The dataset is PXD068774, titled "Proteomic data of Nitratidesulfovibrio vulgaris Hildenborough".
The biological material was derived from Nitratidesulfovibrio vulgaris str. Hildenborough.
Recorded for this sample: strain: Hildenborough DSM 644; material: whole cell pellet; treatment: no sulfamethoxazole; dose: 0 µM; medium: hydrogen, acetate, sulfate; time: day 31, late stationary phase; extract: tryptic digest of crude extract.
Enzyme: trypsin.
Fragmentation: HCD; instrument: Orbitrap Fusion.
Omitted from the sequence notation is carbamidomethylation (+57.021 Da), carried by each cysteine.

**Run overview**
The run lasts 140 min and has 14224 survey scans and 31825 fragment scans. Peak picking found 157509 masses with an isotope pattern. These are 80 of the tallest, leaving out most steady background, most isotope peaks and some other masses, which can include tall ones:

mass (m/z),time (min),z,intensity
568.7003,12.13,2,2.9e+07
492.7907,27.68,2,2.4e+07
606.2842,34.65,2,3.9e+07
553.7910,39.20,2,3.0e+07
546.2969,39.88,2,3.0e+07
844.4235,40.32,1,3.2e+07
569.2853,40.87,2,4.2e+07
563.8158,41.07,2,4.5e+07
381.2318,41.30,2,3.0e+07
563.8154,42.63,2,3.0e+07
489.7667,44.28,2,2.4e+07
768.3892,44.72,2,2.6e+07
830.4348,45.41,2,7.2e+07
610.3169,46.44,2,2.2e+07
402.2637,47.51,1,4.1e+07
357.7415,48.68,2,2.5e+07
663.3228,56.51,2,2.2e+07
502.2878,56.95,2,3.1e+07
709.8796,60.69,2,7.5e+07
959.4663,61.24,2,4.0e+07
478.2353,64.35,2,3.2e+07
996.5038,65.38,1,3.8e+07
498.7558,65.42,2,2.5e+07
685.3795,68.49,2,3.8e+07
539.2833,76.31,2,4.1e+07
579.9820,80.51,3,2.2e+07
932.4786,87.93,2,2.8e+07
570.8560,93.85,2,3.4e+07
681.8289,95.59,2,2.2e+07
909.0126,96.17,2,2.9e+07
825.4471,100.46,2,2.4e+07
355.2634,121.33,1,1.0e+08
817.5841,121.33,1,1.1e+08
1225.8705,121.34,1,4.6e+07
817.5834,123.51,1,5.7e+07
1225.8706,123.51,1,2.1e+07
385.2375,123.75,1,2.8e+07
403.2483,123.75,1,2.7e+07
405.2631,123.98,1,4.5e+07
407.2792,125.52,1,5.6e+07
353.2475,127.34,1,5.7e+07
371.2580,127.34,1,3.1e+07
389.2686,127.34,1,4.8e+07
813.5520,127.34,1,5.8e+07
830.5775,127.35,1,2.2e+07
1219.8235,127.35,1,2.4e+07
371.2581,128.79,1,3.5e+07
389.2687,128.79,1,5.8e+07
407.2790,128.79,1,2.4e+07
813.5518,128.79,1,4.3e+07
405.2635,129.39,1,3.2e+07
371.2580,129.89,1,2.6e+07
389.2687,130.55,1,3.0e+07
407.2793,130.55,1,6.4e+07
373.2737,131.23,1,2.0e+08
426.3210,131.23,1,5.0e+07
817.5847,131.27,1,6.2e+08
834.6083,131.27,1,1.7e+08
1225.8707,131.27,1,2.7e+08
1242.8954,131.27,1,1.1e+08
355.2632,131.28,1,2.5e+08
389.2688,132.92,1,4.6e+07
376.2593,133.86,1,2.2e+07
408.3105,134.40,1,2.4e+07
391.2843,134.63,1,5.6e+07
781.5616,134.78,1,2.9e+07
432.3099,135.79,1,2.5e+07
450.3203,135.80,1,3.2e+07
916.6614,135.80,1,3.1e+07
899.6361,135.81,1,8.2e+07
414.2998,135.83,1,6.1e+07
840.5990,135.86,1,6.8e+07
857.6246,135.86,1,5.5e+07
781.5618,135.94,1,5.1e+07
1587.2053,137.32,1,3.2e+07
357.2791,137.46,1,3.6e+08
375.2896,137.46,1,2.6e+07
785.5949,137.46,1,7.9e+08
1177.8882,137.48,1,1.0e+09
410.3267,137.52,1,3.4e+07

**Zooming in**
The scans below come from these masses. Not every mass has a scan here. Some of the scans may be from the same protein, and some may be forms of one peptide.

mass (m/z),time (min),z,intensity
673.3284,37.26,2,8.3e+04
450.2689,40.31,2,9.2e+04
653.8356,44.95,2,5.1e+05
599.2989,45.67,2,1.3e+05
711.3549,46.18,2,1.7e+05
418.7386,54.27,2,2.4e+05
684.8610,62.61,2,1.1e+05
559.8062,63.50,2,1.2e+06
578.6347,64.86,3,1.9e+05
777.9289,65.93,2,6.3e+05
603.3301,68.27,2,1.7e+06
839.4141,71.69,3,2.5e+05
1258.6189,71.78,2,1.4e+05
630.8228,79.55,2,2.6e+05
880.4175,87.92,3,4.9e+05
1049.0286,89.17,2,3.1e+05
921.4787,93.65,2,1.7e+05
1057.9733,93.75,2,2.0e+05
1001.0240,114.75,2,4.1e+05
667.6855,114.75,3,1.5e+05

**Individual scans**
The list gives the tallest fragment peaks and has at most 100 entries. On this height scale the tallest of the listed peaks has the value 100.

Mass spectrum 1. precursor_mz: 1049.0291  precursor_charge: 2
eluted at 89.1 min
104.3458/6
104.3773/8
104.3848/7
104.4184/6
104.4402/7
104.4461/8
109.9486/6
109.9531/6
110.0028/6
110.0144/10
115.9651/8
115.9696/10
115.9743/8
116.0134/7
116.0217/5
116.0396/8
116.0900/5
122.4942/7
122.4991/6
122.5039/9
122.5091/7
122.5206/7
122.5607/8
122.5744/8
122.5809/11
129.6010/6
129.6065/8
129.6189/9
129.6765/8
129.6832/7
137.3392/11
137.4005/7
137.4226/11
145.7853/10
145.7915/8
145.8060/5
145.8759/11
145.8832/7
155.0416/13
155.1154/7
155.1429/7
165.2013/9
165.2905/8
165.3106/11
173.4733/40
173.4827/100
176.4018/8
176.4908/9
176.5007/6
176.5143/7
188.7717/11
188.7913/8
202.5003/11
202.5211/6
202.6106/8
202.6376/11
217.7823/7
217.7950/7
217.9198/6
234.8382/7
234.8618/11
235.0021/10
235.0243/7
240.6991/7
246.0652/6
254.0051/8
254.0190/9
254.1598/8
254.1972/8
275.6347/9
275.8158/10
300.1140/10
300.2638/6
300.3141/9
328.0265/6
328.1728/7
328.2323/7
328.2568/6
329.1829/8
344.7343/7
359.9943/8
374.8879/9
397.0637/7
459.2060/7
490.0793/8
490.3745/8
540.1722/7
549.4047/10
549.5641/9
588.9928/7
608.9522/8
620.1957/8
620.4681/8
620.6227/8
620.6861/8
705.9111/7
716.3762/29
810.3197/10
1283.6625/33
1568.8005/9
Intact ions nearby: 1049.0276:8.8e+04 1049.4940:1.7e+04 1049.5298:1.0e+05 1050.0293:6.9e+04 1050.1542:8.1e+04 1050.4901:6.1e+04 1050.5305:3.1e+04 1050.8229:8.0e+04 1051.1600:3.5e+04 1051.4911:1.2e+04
Matched peaks: 254.1598 -> y2-H2O, 329.1829 -> b3, 716.3762 -> y6, 1283.6625 -> y11, 1568.8005 -> y14
Best candidate: SIQAEGIDPDIEIPFEAPR (60%)

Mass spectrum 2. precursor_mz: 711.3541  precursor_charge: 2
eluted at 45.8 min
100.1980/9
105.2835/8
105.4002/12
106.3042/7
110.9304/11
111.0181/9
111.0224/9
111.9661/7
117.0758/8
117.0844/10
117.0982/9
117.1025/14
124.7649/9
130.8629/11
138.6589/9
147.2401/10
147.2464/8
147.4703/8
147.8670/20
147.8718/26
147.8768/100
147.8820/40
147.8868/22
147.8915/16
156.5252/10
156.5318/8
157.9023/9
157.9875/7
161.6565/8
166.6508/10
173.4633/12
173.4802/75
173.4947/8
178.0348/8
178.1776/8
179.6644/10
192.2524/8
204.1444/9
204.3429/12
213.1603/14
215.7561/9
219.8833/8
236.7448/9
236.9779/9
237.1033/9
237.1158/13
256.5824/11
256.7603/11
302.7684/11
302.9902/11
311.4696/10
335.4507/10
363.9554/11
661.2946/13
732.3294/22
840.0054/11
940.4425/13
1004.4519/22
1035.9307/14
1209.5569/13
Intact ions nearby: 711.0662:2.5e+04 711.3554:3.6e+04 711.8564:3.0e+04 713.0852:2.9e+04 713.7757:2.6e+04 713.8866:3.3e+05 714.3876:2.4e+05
Matched peaks: 213.1603 -> b2, 661.2946 -> y6, 732.3294 -> y7, 1209.5569 -> y11
Best candidate: VLYSNLAGEDANR (90%)

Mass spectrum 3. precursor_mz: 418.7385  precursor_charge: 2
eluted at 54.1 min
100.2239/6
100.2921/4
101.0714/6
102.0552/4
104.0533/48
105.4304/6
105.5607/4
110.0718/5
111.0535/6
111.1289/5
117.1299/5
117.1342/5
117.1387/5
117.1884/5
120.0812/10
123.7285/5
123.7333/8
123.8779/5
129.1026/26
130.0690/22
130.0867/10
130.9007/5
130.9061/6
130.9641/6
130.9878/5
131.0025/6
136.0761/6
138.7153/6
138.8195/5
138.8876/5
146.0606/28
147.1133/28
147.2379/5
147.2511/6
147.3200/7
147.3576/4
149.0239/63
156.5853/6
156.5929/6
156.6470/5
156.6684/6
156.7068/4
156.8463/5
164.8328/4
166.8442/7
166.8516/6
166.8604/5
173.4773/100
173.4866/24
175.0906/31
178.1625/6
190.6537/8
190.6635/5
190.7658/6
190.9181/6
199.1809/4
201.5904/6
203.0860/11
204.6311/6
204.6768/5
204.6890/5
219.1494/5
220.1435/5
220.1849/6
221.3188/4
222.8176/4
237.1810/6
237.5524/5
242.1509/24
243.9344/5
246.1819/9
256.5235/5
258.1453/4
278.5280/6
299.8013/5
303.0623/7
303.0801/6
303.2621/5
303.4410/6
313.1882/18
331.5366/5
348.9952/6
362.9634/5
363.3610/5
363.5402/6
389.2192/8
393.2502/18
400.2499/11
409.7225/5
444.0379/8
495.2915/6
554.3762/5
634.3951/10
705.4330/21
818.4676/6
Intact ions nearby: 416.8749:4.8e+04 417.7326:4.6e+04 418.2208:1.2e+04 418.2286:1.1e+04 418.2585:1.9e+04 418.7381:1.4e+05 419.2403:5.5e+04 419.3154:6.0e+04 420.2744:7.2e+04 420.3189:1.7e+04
Matched peaks: 101.0714 -> imm Q, 104.0533 -> imm M, 120.0812 -> imm F, 129.1026 -> y1-H2O, 130.0867 -> y1-NH3, 147.1133 -> y1, 175.0906 -> a2, 203.0860 -> b2, 246.1819 -> y2, 313.1882 -> internal-ALQ, 389.2192 -> internal-LQF, 393.2502 -> y3, 634.3951 -> y5, 705.4330 -> y6
Best candidate: MALQFVK (99%)

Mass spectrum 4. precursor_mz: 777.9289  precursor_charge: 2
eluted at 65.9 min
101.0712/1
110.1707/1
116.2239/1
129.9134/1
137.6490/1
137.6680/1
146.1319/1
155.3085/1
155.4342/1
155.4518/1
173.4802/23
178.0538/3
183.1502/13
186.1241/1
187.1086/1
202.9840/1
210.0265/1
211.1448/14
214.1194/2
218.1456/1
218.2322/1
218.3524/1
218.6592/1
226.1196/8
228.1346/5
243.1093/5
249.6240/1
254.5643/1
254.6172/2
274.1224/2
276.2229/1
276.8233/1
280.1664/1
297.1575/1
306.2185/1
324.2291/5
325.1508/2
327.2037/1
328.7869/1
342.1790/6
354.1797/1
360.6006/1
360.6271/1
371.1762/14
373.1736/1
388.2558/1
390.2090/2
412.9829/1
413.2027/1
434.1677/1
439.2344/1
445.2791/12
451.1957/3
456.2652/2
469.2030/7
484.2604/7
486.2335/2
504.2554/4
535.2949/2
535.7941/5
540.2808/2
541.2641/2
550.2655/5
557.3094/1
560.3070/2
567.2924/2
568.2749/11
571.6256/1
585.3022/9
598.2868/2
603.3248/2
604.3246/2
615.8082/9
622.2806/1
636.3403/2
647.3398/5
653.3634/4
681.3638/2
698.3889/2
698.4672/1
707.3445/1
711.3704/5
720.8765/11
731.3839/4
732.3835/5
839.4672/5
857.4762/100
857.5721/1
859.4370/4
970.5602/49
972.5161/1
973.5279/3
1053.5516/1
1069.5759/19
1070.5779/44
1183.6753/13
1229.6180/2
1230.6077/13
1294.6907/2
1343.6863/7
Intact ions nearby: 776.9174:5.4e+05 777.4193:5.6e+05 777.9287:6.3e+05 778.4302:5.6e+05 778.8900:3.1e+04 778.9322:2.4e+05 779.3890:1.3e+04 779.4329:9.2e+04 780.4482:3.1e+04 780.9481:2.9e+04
Matched peaks: 101.0712 -> imm Q, 183.1502 -> internal-IP-CO, 186.1241 -> internal-NV-CO, 187.1086 -> internal-SV, 211.1448 -> internal-IP, 214.1194 -> internal-NV, 226.1196 -> b3-H2O, 228.1346 -> internal-VQ, 243.1093 -> internal-QN, 324.2291 -> internal-IPL, 327.2037 -> internal-NVI, 342.1790 -> internal-VQN, 354.1797 -> b4-H2O, 373.1736 -> internal-LSDG, 388.2558 -> y4, 413.2027 -> internal-PLSD, 445.2791 -> y5, 469.2030 -> b5-NH3, 486.2335 -> b5, 541.2641 -> internal-PLSDGA, 557.3094 -> a6, 560.3070 -> y6, 567.2924 -> b6-H2O, 568.2749 -> b6-NH3, 585.3022 -> b6, 647.3398 -> y7, 681.3638 -> b7-NH3, 698.3889 -> b7, 839.4672 -> y9-H2O, 857.4762 -> y9, 970.5602 -> y10, 1183.6753 -> y12
Best candidate: GSVQNVIPLSDGAGLK (99%)

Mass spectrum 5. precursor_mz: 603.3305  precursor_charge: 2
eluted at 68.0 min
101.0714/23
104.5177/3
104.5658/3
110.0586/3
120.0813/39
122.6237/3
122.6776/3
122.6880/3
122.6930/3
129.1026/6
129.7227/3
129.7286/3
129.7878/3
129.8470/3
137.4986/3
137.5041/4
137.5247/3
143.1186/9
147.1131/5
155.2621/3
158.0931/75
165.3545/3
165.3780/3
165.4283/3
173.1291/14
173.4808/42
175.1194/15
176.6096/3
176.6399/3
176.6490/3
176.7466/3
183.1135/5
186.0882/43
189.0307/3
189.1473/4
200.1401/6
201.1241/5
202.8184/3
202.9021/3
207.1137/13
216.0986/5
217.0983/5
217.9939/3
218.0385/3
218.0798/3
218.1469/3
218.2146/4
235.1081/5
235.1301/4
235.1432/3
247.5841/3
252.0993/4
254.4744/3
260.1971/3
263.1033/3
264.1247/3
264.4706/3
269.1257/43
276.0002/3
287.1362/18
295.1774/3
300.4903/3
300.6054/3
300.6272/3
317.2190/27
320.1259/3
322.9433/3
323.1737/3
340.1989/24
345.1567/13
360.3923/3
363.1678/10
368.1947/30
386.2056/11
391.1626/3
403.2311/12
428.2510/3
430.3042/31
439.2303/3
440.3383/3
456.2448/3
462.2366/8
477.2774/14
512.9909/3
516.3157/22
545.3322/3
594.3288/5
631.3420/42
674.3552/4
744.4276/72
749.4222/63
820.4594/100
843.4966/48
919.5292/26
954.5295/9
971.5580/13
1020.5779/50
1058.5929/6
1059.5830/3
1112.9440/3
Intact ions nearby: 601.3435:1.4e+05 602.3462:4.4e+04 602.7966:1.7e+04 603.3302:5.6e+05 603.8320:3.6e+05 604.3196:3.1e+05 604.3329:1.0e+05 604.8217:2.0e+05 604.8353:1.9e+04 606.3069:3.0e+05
Matched peaks: 101.0714 -> imm Q, 120.0813 -> imm F, 158.0931 -> y1-NH3, 175.1194 -> y1, 207.1137 -> a2, 217.0983 -> b2-H2O, 235.1081 -> b2, 287.1362 -> y2-NH3, 345.1567 -> b3-H2O, 363.1678 -> b3, 386.2056 -> y3-NH3, 403.2311 -> y3, 428.2510 -> internal-SQVL, 456.2448 -> internal-QVLD, 462.2366 -> b4, 477.2774 -> y8-H2O++, 516.3157 -> y4, 594.3288 -> prec-H2O++, 631.3420 -> y5, 744.4276 -> y6, 843.4966 -> y7, 954.5295 -> y8-NH3, 971.5580 -> y8, 1058.5929 -> y9
Best candidate: FSQVLDIVER (99%)

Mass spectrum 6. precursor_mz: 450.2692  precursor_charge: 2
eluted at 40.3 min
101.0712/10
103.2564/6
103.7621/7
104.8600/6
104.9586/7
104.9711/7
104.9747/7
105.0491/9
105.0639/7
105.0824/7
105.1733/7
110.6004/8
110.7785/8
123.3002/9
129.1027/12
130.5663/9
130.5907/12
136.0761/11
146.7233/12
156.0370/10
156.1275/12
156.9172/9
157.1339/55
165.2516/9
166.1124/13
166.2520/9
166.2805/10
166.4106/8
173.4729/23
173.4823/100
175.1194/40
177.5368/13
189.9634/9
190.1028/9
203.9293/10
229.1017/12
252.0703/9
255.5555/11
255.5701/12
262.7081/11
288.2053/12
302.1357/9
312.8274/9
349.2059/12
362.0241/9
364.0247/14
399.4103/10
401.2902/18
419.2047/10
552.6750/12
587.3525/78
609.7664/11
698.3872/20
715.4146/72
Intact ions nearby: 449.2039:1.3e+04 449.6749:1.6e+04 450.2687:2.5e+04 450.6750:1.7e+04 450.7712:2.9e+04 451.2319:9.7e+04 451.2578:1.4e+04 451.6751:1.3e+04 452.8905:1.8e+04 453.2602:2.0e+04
Matched peaks: 101.0712 -> imm Q, 157.1339 -> a2, 175.1194 -> y1, 288.2053 -> y2, 349.2059 -> y6-H2O++, 401.2902 -> y3, 587.3525 -> y5, 698.3872 -> y6-NH3, 715.4146 -> y6
Best candidate: ALQGELIR (98%)

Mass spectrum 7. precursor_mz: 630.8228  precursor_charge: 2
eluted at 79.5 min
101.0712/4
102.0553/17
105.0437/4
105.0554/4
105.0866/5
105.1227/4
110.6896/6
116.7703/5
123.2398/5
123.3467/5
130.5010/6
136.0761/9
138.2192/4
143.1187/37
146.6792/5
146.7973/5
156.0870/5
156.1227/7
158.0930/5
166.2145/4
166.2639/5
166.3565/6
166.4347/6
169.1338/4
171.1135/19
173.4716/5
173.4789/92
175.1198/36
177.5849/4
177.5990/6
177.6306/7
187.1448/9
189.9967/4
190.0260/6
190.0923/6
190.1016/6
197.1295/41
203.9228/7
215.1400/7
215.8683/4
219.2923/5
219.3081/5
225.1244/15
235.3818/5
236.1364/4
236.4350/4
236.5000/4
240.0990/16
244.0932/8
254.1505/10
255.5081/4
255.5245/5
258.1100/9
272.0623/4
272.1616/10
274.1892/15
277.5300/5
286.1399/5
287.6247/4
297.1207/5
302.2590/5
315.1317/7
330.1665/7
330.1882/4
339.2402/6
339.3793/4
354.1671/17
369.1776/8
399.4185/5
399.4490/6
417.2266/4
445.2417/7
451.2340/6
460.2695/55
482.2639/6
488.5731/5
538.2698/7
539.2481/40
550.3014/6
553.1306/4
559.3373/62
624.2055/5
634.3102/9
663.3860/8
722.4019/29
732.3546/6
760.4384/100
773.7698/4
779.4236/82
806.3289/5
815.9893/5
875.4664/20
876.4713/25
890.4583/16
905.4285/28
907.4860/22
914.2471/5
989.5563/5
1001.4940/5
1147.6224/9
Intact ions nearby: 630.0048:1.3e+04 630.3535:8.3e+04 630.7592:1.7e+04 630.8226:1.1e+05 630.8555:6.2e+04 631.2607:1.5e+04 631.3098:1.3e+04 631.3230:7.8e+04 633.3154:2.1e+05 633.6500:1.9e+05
Matched peaks: 101.0712 -> imm Q, 102.0553 -> imm E, 136.0761 -> imm Y, 158.0930 -> y1-NH3, 175.1198 -> y1, 197.1295 -> a2, 225.1244 -> b2, 274.1892 -> y2, 297.1207 -> internal-EQG-H2O, 315.1317 -> internal-EQG, 354.1671 -> b3, 460.2695 -> y3, 539.2481 -> b5, 559.3373 -> y4, 722.4019 -> y5, 779.4236 -> y6, 890.4583 -> y7-NH3, 907.4860 -> y7
Best candidate: (-17.03)-QLEQGYVWVR (99%)
Probably mixed in: LGTLDPLVFER/2 at m/z 630.35, with 171.1135 -> b2, 272.1616 -> b3, 451.2340 -> y3, 550.3014 -> y4, 663.3860 -> y5, 760.4384 -> y6, 875.4664 -> y7

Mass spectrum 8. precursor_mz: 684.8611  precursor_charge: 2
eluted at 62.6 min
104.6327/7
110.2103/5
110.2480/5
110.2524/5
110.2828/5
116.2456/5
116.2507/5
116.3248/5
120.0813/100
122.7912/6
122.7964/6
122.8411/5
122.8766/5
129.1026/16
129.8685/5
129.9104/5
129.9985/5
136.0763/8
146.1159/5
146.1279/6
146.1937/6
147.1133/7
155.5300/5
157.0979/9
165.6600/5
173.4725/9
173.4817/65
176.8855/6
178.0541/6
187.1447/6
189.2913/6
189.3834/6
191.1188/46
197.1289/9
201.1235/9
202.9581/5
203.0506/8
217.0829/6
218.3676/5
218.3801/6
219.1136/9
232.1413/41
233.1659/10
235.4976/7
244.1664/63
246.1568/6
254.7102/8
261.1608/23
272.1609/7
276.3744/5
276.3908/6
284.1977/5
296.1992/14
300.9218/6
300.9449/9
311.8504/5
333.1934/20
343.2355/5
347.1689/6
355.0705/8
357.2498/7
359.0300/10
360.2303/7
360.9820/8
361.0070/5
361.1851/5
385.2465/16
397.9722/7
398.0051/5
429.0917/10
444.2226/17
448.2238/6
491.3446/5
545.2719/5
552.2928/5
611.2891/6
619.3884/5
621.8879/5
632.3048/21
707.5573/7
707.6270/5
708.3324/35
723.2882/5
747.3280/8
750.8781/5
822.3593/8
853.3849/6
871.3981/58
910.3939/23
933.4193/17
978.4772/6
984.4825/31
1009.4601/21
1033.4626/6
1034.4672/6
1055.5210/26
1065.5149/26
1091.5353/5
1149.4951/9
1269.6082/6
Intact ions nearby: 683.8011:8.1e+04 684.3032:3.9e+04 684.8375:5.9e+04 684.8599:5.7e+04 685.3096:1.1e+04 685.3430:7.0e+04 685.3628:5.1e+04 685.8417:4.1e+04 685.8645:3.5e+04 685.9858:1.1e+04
Matched peaks: 136.0763 -> imm Y, 187.1447 -> a2, 197.1289 -> b2-H2O, 232.1413 -> y2, 272.1609 -> internal-TVA, 284.1977 -> internal-VAL, 296.1992 -> b3-H2O, 347.1689 -> y3, 357.2498 -> a4, 385.2465 -> b4, 444.2226 -> y4, 545.2719 -> y5, 708.3324 -> y6, 853.3849 -> y7-H2O, 871.3981 -> y7, 984.4825 -> y8, 1055.5210 -> y9
Best candidate: LTVALYYTPN(+0.98)GR (99%)

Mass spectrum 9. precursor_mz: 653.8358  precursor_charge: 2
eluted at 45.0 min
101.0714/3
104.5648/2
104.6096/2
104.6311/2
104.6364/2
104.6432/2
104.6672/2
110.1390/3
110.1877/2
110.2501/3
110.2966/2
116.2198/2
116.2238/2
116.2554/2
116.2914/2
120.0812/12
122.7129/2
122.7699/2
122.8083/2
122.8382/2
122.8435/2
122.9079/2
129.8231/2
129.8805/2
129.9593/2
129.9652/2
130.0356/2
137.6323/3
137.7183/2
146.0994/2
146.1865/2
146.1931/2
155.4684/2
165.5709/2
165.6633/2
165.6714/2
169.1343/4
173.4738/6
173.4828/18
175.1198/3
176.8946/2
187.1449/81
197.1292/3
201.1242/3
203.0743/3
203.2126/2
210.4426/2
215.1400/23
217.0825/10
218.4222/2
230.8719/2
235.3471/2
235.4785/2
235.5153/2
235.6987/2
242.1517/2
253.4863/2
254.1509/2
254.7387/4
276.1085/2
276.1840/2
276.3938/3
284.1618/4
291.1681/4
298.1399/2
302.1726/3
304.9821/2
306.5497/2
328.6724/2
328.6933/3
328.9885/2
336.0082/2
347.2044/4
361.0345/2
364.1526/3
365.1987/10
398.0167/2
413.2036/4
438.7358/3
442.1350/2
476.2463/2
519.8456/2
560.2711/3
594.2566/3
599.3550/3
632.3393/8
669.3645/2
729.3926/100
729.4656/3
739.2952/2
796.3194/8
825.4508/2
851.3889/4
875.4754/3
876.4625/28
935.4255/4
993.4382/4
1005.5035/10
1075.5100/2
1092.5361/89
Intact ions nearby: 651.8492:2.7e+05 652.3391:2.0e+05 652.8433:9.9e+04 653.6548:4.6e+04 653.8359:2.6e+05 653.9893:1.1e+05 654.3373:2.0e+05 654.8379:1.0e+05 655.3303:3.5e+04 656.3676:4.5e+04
Matched peaks: 120.0812 -> imm F, 175.1198 -> y1, 187.1449 -> a2, 197.1292 -> b2-H2O, 201.1242 -> internal-IS, 215.1400 -> b2, 217.0825 -> internal-SE, 254.1509 -> internal-PGV, 284.1618 -> b3-H2O, 302.1726 -> b3, 347.2044 -> y3, 364.1526 -> internal-SEF, 365.1987 -> y7++, 413.2036 -> b4-H2O, 438.7358 -> y8++, 476.2463 -> y4, 560.2711 -> b5-H2O, 632.3393 -> y6, 729.3926 -> y7, 876.4625 -> y8, 1005.5035 -> y9, 1075.5100 -> y10-NH3, 1092.5361 -> y10
Best candidate: TISEFPGVETAR (99%)

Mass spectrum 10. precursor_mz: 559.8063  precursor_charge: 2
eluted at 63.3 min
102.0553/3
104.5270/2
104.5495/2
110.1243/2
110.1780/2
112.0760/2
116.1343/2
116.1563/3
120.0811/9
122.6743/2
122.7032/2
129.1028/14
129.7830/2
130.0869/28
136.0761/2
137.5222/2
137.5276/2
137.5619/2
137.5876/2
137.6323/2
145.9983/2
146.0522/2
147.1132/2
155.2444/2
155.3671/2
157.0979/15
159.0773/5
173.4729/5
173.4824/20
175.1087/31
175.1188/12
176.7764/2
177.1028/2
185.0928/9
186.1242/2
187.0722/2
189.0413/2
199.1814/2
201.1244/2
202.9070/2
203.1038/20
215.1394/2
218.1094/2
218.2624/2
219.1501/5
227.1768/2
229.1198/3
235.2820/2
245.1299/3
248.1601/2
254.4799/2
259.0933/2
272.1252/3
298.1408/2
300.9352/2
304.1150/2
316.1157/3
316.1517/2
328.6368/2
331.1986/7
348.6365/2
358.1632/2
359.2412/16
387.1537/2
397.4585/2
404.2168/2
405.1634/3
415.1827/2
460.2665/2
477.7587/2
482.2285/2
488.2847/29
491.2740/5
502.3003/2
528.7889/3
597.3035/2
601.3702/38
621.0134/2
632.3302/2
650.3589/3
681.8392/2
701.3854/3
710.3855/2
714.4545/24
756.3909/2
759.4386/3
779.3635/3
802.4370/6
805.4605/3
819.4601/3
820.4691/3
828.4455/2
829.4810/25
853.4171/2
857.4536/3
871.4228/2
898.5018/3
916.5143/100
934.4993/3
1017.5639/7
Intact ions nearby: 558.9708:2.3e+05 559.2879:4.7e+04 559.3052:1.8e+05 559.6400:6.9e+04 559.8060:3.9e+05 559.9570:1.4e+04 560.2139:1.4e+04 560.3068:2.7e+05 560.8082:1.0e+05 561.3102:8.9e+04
Matched peaks: 102.0553 -> imm E, 175.1087 -> a2, 175.1188 -> y1, 185.0928 -> b2-H2O, 199.1814 -> internal-LL-CO, 201.1244 -> internal-DL-CO, 203.1038 -> b2, 227.1768 -> internal-LL, 229.1198 -> internal-DL, 272.1252 -> b3-H2O, 298.1408 -> internal-SDL-H2O, 304.1150 -> internal-TSD, 316.1517 -> internal-SDL, 359.2412 -> y3, 387.1537 -> b4-H2O, 405.1634 -> b4, 488.2847 -> y4, 601.3702 -> y5, 714.4545 -> y6, 829.4810 -> y7, 898.5018 -> y8-H2O, 916.5143 -> y8, 1017.5639 -> y9
Best candidate: TTSDLLEALR (99%)

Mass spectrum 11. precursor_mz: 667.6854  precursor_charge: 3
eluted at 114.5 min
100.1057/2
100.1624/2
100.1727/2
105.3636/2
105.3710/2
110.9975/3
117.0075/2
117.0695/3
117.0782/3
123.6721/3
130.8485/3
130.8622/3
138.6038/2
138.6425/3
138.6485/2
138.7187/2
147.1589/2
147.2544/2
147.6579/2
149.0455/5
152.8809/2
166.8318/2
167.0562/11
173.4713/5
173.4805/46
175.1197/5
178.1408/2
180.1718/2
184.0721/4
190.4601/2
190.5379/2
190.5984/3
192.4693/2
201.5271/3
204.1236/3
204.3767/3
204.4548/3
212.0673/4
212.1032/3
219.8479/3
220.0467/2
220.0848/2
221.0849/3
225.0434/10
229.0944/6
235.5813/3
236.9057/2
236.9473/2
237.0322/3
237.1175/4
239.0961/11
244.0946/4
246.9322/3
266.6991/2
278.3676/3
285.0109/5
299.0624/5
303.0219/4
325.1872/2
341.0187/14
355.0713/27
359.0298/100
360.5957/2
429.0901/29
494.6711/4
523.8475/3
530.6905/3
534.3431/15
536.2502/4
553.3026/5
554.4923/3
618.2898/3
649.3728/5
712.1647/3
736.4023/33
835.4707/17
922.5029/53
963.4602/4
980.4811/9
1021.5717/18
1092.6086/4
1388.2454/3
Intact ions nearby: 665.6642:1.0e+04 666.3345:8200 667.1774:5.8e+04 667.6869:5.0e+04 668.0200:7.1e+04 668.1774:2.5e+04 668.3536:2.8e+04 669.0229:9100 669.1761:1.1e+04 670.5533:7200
Matched peaks: 175.1197 -> y1, 212.0673 -> b2-NH3, 212.1032 -> internal-PGG, 229.0944 -> b2, 325.1872 -> y5++, 534.3431 -> y4, 536.2502 -> b6-NH3, 553.3026 -> internal-PGGLLD, 649.3728 -> y5, 736.4023 -> y6, 835.4707 -> y7, 922.5029 -> y8, 963.4602 -> b10-NH3, 980.4811 -> b10, 1021.5717 -> y9, 1092.6086 -> y10
Best candidate: NNPGGLLDQAVSVSDVFLR (99%)

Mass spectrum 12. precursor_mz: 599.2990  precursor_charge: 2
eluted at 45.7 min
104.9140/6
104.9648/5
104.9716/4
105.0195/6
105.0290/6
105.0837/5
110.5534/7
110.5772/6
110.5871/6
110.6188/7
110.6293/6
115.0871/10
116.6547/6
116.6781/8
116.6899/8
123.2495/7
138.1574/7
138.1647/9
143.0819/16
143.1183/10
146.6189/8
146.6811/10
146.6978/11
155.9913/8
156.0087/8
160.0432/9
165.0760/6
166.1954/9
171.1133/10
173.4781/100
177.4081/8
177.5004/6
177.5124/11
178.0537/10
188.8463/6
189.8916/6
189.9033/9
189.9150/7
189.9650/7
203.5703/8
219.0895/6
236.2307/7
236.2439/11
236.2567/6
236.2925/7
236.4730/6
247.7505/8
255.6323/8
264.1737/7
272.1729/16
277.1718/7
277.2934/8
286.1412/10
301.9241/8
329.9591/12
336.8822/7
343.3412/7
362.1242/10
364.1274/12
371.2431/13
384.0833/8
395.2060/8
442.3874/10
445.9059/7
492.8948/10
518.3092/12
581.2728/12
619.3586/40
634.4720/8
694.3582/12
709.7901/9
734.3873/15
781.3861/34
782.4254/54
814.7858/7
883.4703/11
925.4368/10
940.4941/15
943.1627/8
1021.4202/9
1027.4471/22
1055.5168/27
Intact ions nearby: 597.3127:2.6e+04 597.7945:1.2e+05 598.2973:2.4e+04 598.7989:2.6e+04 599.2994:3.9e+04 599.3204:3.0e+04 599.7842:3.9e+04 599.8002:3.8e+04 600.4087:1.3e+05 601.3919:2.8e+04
Matched peaks: 115.0871 -> a2, 143.0819 -> b2, 272.1729 -> y2, 371.2431 -> y3, 518.3092 -> y4, 619.3586 -> y5, 782.4254 -> y6, 883.4703 -> y7, 940.4941 -> y8, 1055.5168 -> y9
Best candidate: AADGTYTFVPR (99%)
Probably mixed in: VADMSLADYGR/2 at m/z 599.28, with 171.1133 -> b2, 286.1412 -> b3, 395.2060 -> y3, 581.2728 -> y5, 694.3582 -> y6, 781.3861 -> y7

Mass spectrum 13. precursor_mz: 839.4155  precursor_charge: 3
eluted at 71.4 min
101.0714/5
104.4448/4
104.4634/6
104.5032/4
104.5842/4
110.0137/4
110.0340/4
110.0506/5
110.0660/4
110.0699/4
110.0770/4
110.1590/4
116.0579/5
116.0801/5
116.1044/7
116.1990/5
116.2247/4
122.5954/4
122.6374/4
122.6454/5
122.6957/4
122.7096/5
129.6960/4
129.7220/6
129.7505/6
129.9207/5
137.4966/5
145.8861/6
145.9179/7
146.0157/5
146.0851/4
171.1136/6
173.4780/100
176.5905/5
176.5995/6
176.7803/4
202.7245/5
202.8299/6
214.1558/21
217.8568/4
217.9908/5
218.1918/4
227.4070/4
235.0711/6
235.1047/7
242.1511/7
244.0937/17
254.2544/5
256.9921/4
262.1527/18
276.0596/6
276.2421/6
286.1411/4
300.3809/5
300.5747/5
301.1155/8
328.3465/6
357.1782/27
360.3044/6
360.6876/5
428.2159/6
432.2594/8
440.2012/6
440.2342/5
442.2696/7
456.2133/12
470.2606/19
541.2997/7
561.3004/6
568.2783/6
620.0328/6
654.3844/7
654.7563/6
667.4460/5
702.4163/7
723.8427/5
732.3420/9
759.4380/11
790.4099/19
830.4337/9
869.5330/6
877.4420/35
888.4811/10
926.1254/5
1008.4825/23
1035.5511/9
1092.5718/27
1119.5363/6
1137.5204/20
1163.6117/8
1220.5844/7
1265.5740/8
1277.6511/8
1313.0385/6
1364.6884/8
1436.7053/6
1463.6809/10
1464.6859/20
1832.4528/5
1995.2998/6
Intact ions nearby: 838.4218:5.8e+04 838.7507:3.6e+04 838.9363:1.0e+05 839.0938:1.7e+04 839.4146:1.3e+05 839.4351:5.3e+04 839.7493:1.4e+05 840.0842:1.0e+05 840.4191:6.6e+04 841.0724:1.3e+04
Matched peaks: 101.0714 -> a2, 244.0937 -> b3, 262.1527 -> y2, 286.1411 -> internal-GDL, 301.1155 -> internal-DGQ, 357.1782 -> b4, 428.2159 -> internal-QEAV, 432.2594 -> y4, 442.2696 -> a5, 456.2133 -> internal-PTQE, 470.2606 -> b5, 561.3004 -> y5, 654.3844 -> b7, 723.8427 -> y13-NH3++, 732.3420 -> y13++, 790.4099 -> y7, 877.4420 -> y8, 1008.4825 -> y9, 1035.5511 -> b11-H2O, 1137.5204 -> y10, 1265.5740 -> y11, 1463.6809 -> y13
Best candidate: AGDLILAVDGQPTQEMSTQEAVSR (99%)

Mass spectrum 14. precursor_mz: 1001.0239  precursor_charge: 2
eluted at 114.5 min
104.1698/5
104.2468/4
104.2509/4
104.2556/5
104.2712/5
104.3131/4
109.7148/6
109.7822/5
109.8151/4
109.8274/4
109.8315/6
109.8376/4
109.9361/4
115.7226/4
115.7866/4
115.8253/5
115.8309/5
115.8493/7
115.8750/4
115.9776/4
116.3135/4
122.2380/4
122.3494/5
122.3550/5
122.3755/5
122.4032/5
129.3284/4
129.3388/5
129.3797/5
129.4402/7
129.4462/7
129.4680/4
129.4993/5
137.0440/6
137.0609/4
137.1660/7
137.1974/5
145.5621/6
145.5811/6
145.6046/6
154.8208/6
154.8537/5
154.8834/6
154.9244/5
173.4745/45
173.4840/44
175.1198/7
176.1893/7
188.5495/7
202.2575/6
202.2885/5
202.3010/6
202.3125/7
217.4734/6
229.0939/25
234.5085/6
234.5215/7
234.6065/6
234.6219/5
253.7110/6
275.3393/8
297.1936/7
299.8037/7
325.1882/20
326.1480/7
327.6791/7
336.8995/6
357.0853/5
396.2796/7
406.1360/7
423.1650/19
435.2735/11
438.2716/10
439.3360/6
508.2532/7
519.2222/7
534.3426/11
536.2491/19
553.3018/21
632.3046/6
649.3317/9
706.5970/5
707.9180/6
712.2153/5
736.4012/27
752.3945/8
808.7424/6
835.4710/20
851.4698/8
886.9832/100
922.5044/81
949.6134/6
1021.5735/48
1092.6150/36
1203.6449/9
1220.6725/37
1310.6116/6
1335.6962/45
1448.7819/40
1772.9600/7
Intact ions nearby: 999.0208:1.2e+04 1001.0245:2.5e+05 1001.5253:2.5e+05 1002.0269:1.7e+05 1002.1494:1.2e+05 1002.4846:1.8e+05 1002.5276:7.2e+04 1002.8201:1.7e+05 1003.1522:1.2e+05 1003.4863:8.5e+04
Same neutral mass as scan 11, in a different charge state and at about the same time. The peaks in common include scan 11's b2, y1, y4, y6, y7, y8, y9 and y10.
Matched peaks: 175.1198 -> y1, 229.0939 -> b2, 325.1882 -> internal-PGGL, 326.1480 -> b3, 423.1650 -> b5-NH3, 435.2735 -> y3, 438.2716 -> internal-PGGLL, 534.3426 -> y4, 536.2491 -> b6-NH3, 553.3018 -> internal-PGGLLD, 649.3317 -> b7-NH3, 736.4012 -> y6, 835.4710 -> y7, 886.9832 -> y17++, 922.5044 -> y8, 1021.5735 -> y9, 1092.6150 -> y10, 1203.6449 -> y11-NH3, 1220.6725 -> y11, 1335.6962 -> y12, 1448.7819 -> y13, 1772.9600 -> y17
Best candidate: NNPGGLLDQAVSVSDVFLR (99%)

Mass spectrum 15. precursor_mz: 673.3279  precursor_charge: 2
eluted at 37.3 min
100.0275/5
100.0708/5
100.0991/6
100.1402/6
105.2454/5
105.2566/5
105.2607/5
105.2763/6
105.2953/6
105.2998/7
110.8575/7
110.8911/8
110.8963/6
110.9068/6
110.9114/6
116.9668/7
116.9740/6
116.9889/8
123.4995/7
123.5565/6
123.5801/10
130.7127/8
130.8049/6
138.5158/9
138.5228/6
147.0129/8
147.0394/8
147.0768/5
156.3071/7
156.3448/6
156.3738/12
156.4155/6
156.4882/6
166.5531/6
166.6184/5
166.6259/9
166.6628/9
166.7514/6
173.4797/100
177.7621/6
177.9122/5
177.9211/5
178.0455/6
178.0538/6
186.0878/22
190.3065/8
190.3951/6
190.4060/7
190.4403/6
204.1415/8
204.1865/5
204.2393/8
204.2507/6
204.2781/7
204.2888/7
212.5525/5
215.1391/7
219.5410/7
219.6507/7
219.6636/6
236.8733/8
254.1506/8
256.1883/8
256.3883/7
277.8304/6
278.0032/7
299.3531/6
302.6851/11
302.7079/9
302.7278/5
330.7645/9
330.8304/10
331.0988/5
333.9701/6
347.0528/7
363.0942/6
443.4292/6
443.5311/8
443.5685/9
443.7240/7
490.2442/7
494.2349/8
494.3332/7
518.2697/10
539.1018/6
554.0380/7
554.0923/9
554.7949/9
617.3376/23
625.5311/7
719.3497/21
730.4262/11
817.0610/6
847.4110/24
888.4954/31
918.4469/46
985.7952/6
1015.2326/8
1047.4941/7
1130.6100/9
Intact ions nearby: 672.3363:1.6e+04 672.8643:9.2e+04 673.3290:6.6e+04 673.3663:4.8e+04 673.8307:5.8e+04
Matched peaks: 186.0878 -> b2, 490.2442 -> y4-NH3, 719.3497 -> y6, 847.4110 -> y8, 918.4469 -> y9, 1047.4941 -> y10
Best candidate: ANLEAGAPDANFR (90%)

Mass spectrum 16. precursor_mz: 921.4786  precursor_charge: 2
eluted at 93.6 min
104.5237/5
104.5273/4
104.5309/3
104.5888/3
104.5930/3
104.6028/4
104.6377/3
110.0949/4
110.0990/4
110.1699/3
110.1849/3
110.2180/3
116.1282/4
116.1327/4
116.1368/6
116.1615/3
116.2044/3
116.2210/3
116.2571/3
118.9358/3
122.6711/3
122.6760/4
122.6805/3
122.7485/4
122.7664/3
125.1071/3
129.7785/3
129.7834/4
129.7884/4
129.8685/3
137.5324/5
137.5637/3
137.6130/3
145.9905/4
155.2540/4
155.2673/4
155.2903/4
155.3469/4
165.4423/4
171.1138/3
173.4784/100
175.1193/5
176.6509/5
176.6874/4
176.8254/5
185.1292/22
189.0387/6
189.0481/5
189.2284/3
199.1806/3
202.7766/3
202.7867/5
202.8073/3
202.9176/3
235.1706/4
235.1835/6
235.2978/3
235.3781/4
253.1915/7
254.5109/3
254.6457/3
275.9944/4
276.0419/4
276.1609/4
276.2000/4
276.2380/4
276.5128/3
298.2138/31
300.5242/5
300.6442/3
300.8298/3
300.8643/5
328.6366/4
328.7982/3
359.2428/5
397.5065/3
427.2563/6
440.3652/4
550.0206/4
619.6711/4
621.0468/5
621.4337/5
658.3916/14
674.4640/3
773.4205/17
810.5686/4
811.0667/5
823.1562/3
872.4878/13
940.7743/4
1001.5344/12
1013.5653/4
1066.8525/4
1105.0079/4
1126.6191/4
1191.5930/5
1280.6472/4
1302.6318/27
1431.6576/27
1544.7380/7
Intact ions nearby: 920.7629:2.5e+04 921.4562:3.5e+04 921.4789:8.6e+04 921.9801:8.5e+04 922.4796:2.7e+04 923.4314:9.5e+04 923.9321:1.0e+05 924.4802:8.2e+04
Matched peaks: 175.1193 -> y1, 185.1292 -> b2, 298.2138 -> b3, 359.2428 -> y3, 427.2563 -> internal-ALIE, 658.3916 -> y6, 773.4205 -> y7, 872.4878 -> y8, 1001.5344 -> y9, 1302.6318 -> y12, 1431.6576 -> y13, 1544.7380 -> y14
Best candidate: LALIEGDEEVDALDALR (99%)

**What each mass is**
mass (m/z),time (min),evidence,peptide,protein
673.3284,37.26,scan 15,ANLEAGAPDANFR,fliF
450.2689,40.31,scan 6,ALQGELIR,fliF
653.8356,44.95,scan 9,TISEFPGVETAR,fliF
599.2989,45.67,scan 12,AADGTYTFVPR,fliF
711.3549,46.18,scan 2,VLYSNLAGEDANR,fliF
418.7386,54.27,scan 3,MALQFVK,Carboxyl-terminal protease (Q729L4)
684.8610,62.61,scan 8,LTVALYYTPN(+0.98)GR,Carboxyl-terminal protease (Q729L4)
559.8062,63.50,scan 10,TTSDLLEALR,Carboxyl-terminal protease (Q729L4)
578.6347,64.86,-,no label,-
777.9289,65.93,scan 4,GSVQNVIPLSDGAGLK,Carboxyl-terminal protease (Q729L4)
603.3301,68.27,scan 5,FSQVLDIVER,Carboxyl-terminal protease (Q729L4)
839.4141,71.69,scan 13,AGDLILAVDGQPTQEMSTQEAVSR,Carboxyl-terminal protease (Q729L4)
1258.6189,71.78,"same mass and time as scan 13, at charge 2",AGDLILAVDGQPTQEMSTQEAVSR,Carboxyl-terminal protease (Q729L4)
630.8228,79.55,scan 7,(-17.03)-QLEQGYVWVR,Carboxyl-terminal protease (Q729L4)
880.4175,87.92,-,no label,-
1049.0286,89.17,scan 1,SIQAEGIDPDIEIPFEAPR (uncertain),"Carboxyl-terminal protease (Q729L4), if the peptide is right"
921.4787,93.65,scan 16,LALIEGDEEVDALDALR,fliF
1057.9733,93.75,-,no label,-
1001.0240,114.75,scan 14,NNPGGLLDQAVSVSDVFLR,Carboxyl-terminal protease (Q729L4)
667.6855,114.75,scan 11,NNPGGLLDQAVSVSDVFLR,Carboxyl-terminal protease (Q729L4)

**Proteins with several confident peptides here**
- Scans 2, 6, 9, 12, 15 and 16: 6 peptides of Flagellar M-ring protein (fliF, Q72FA1). These scans cover residues 52-64, 134-153, 304-316, 370-380 and 483-499 of its 538 residues.
- Scans 3, 4, 5, 7, 8, 10, 11, 13 and 14: 8 peptides of Carboxyl-terminal protease (DVU_2336, Q729L4). These scans cover residues 38-47, 125-148, 188-197, 205-214, 231-249, 316-343 and 413-419 of its 428 residues. Scan 1 may belong here too.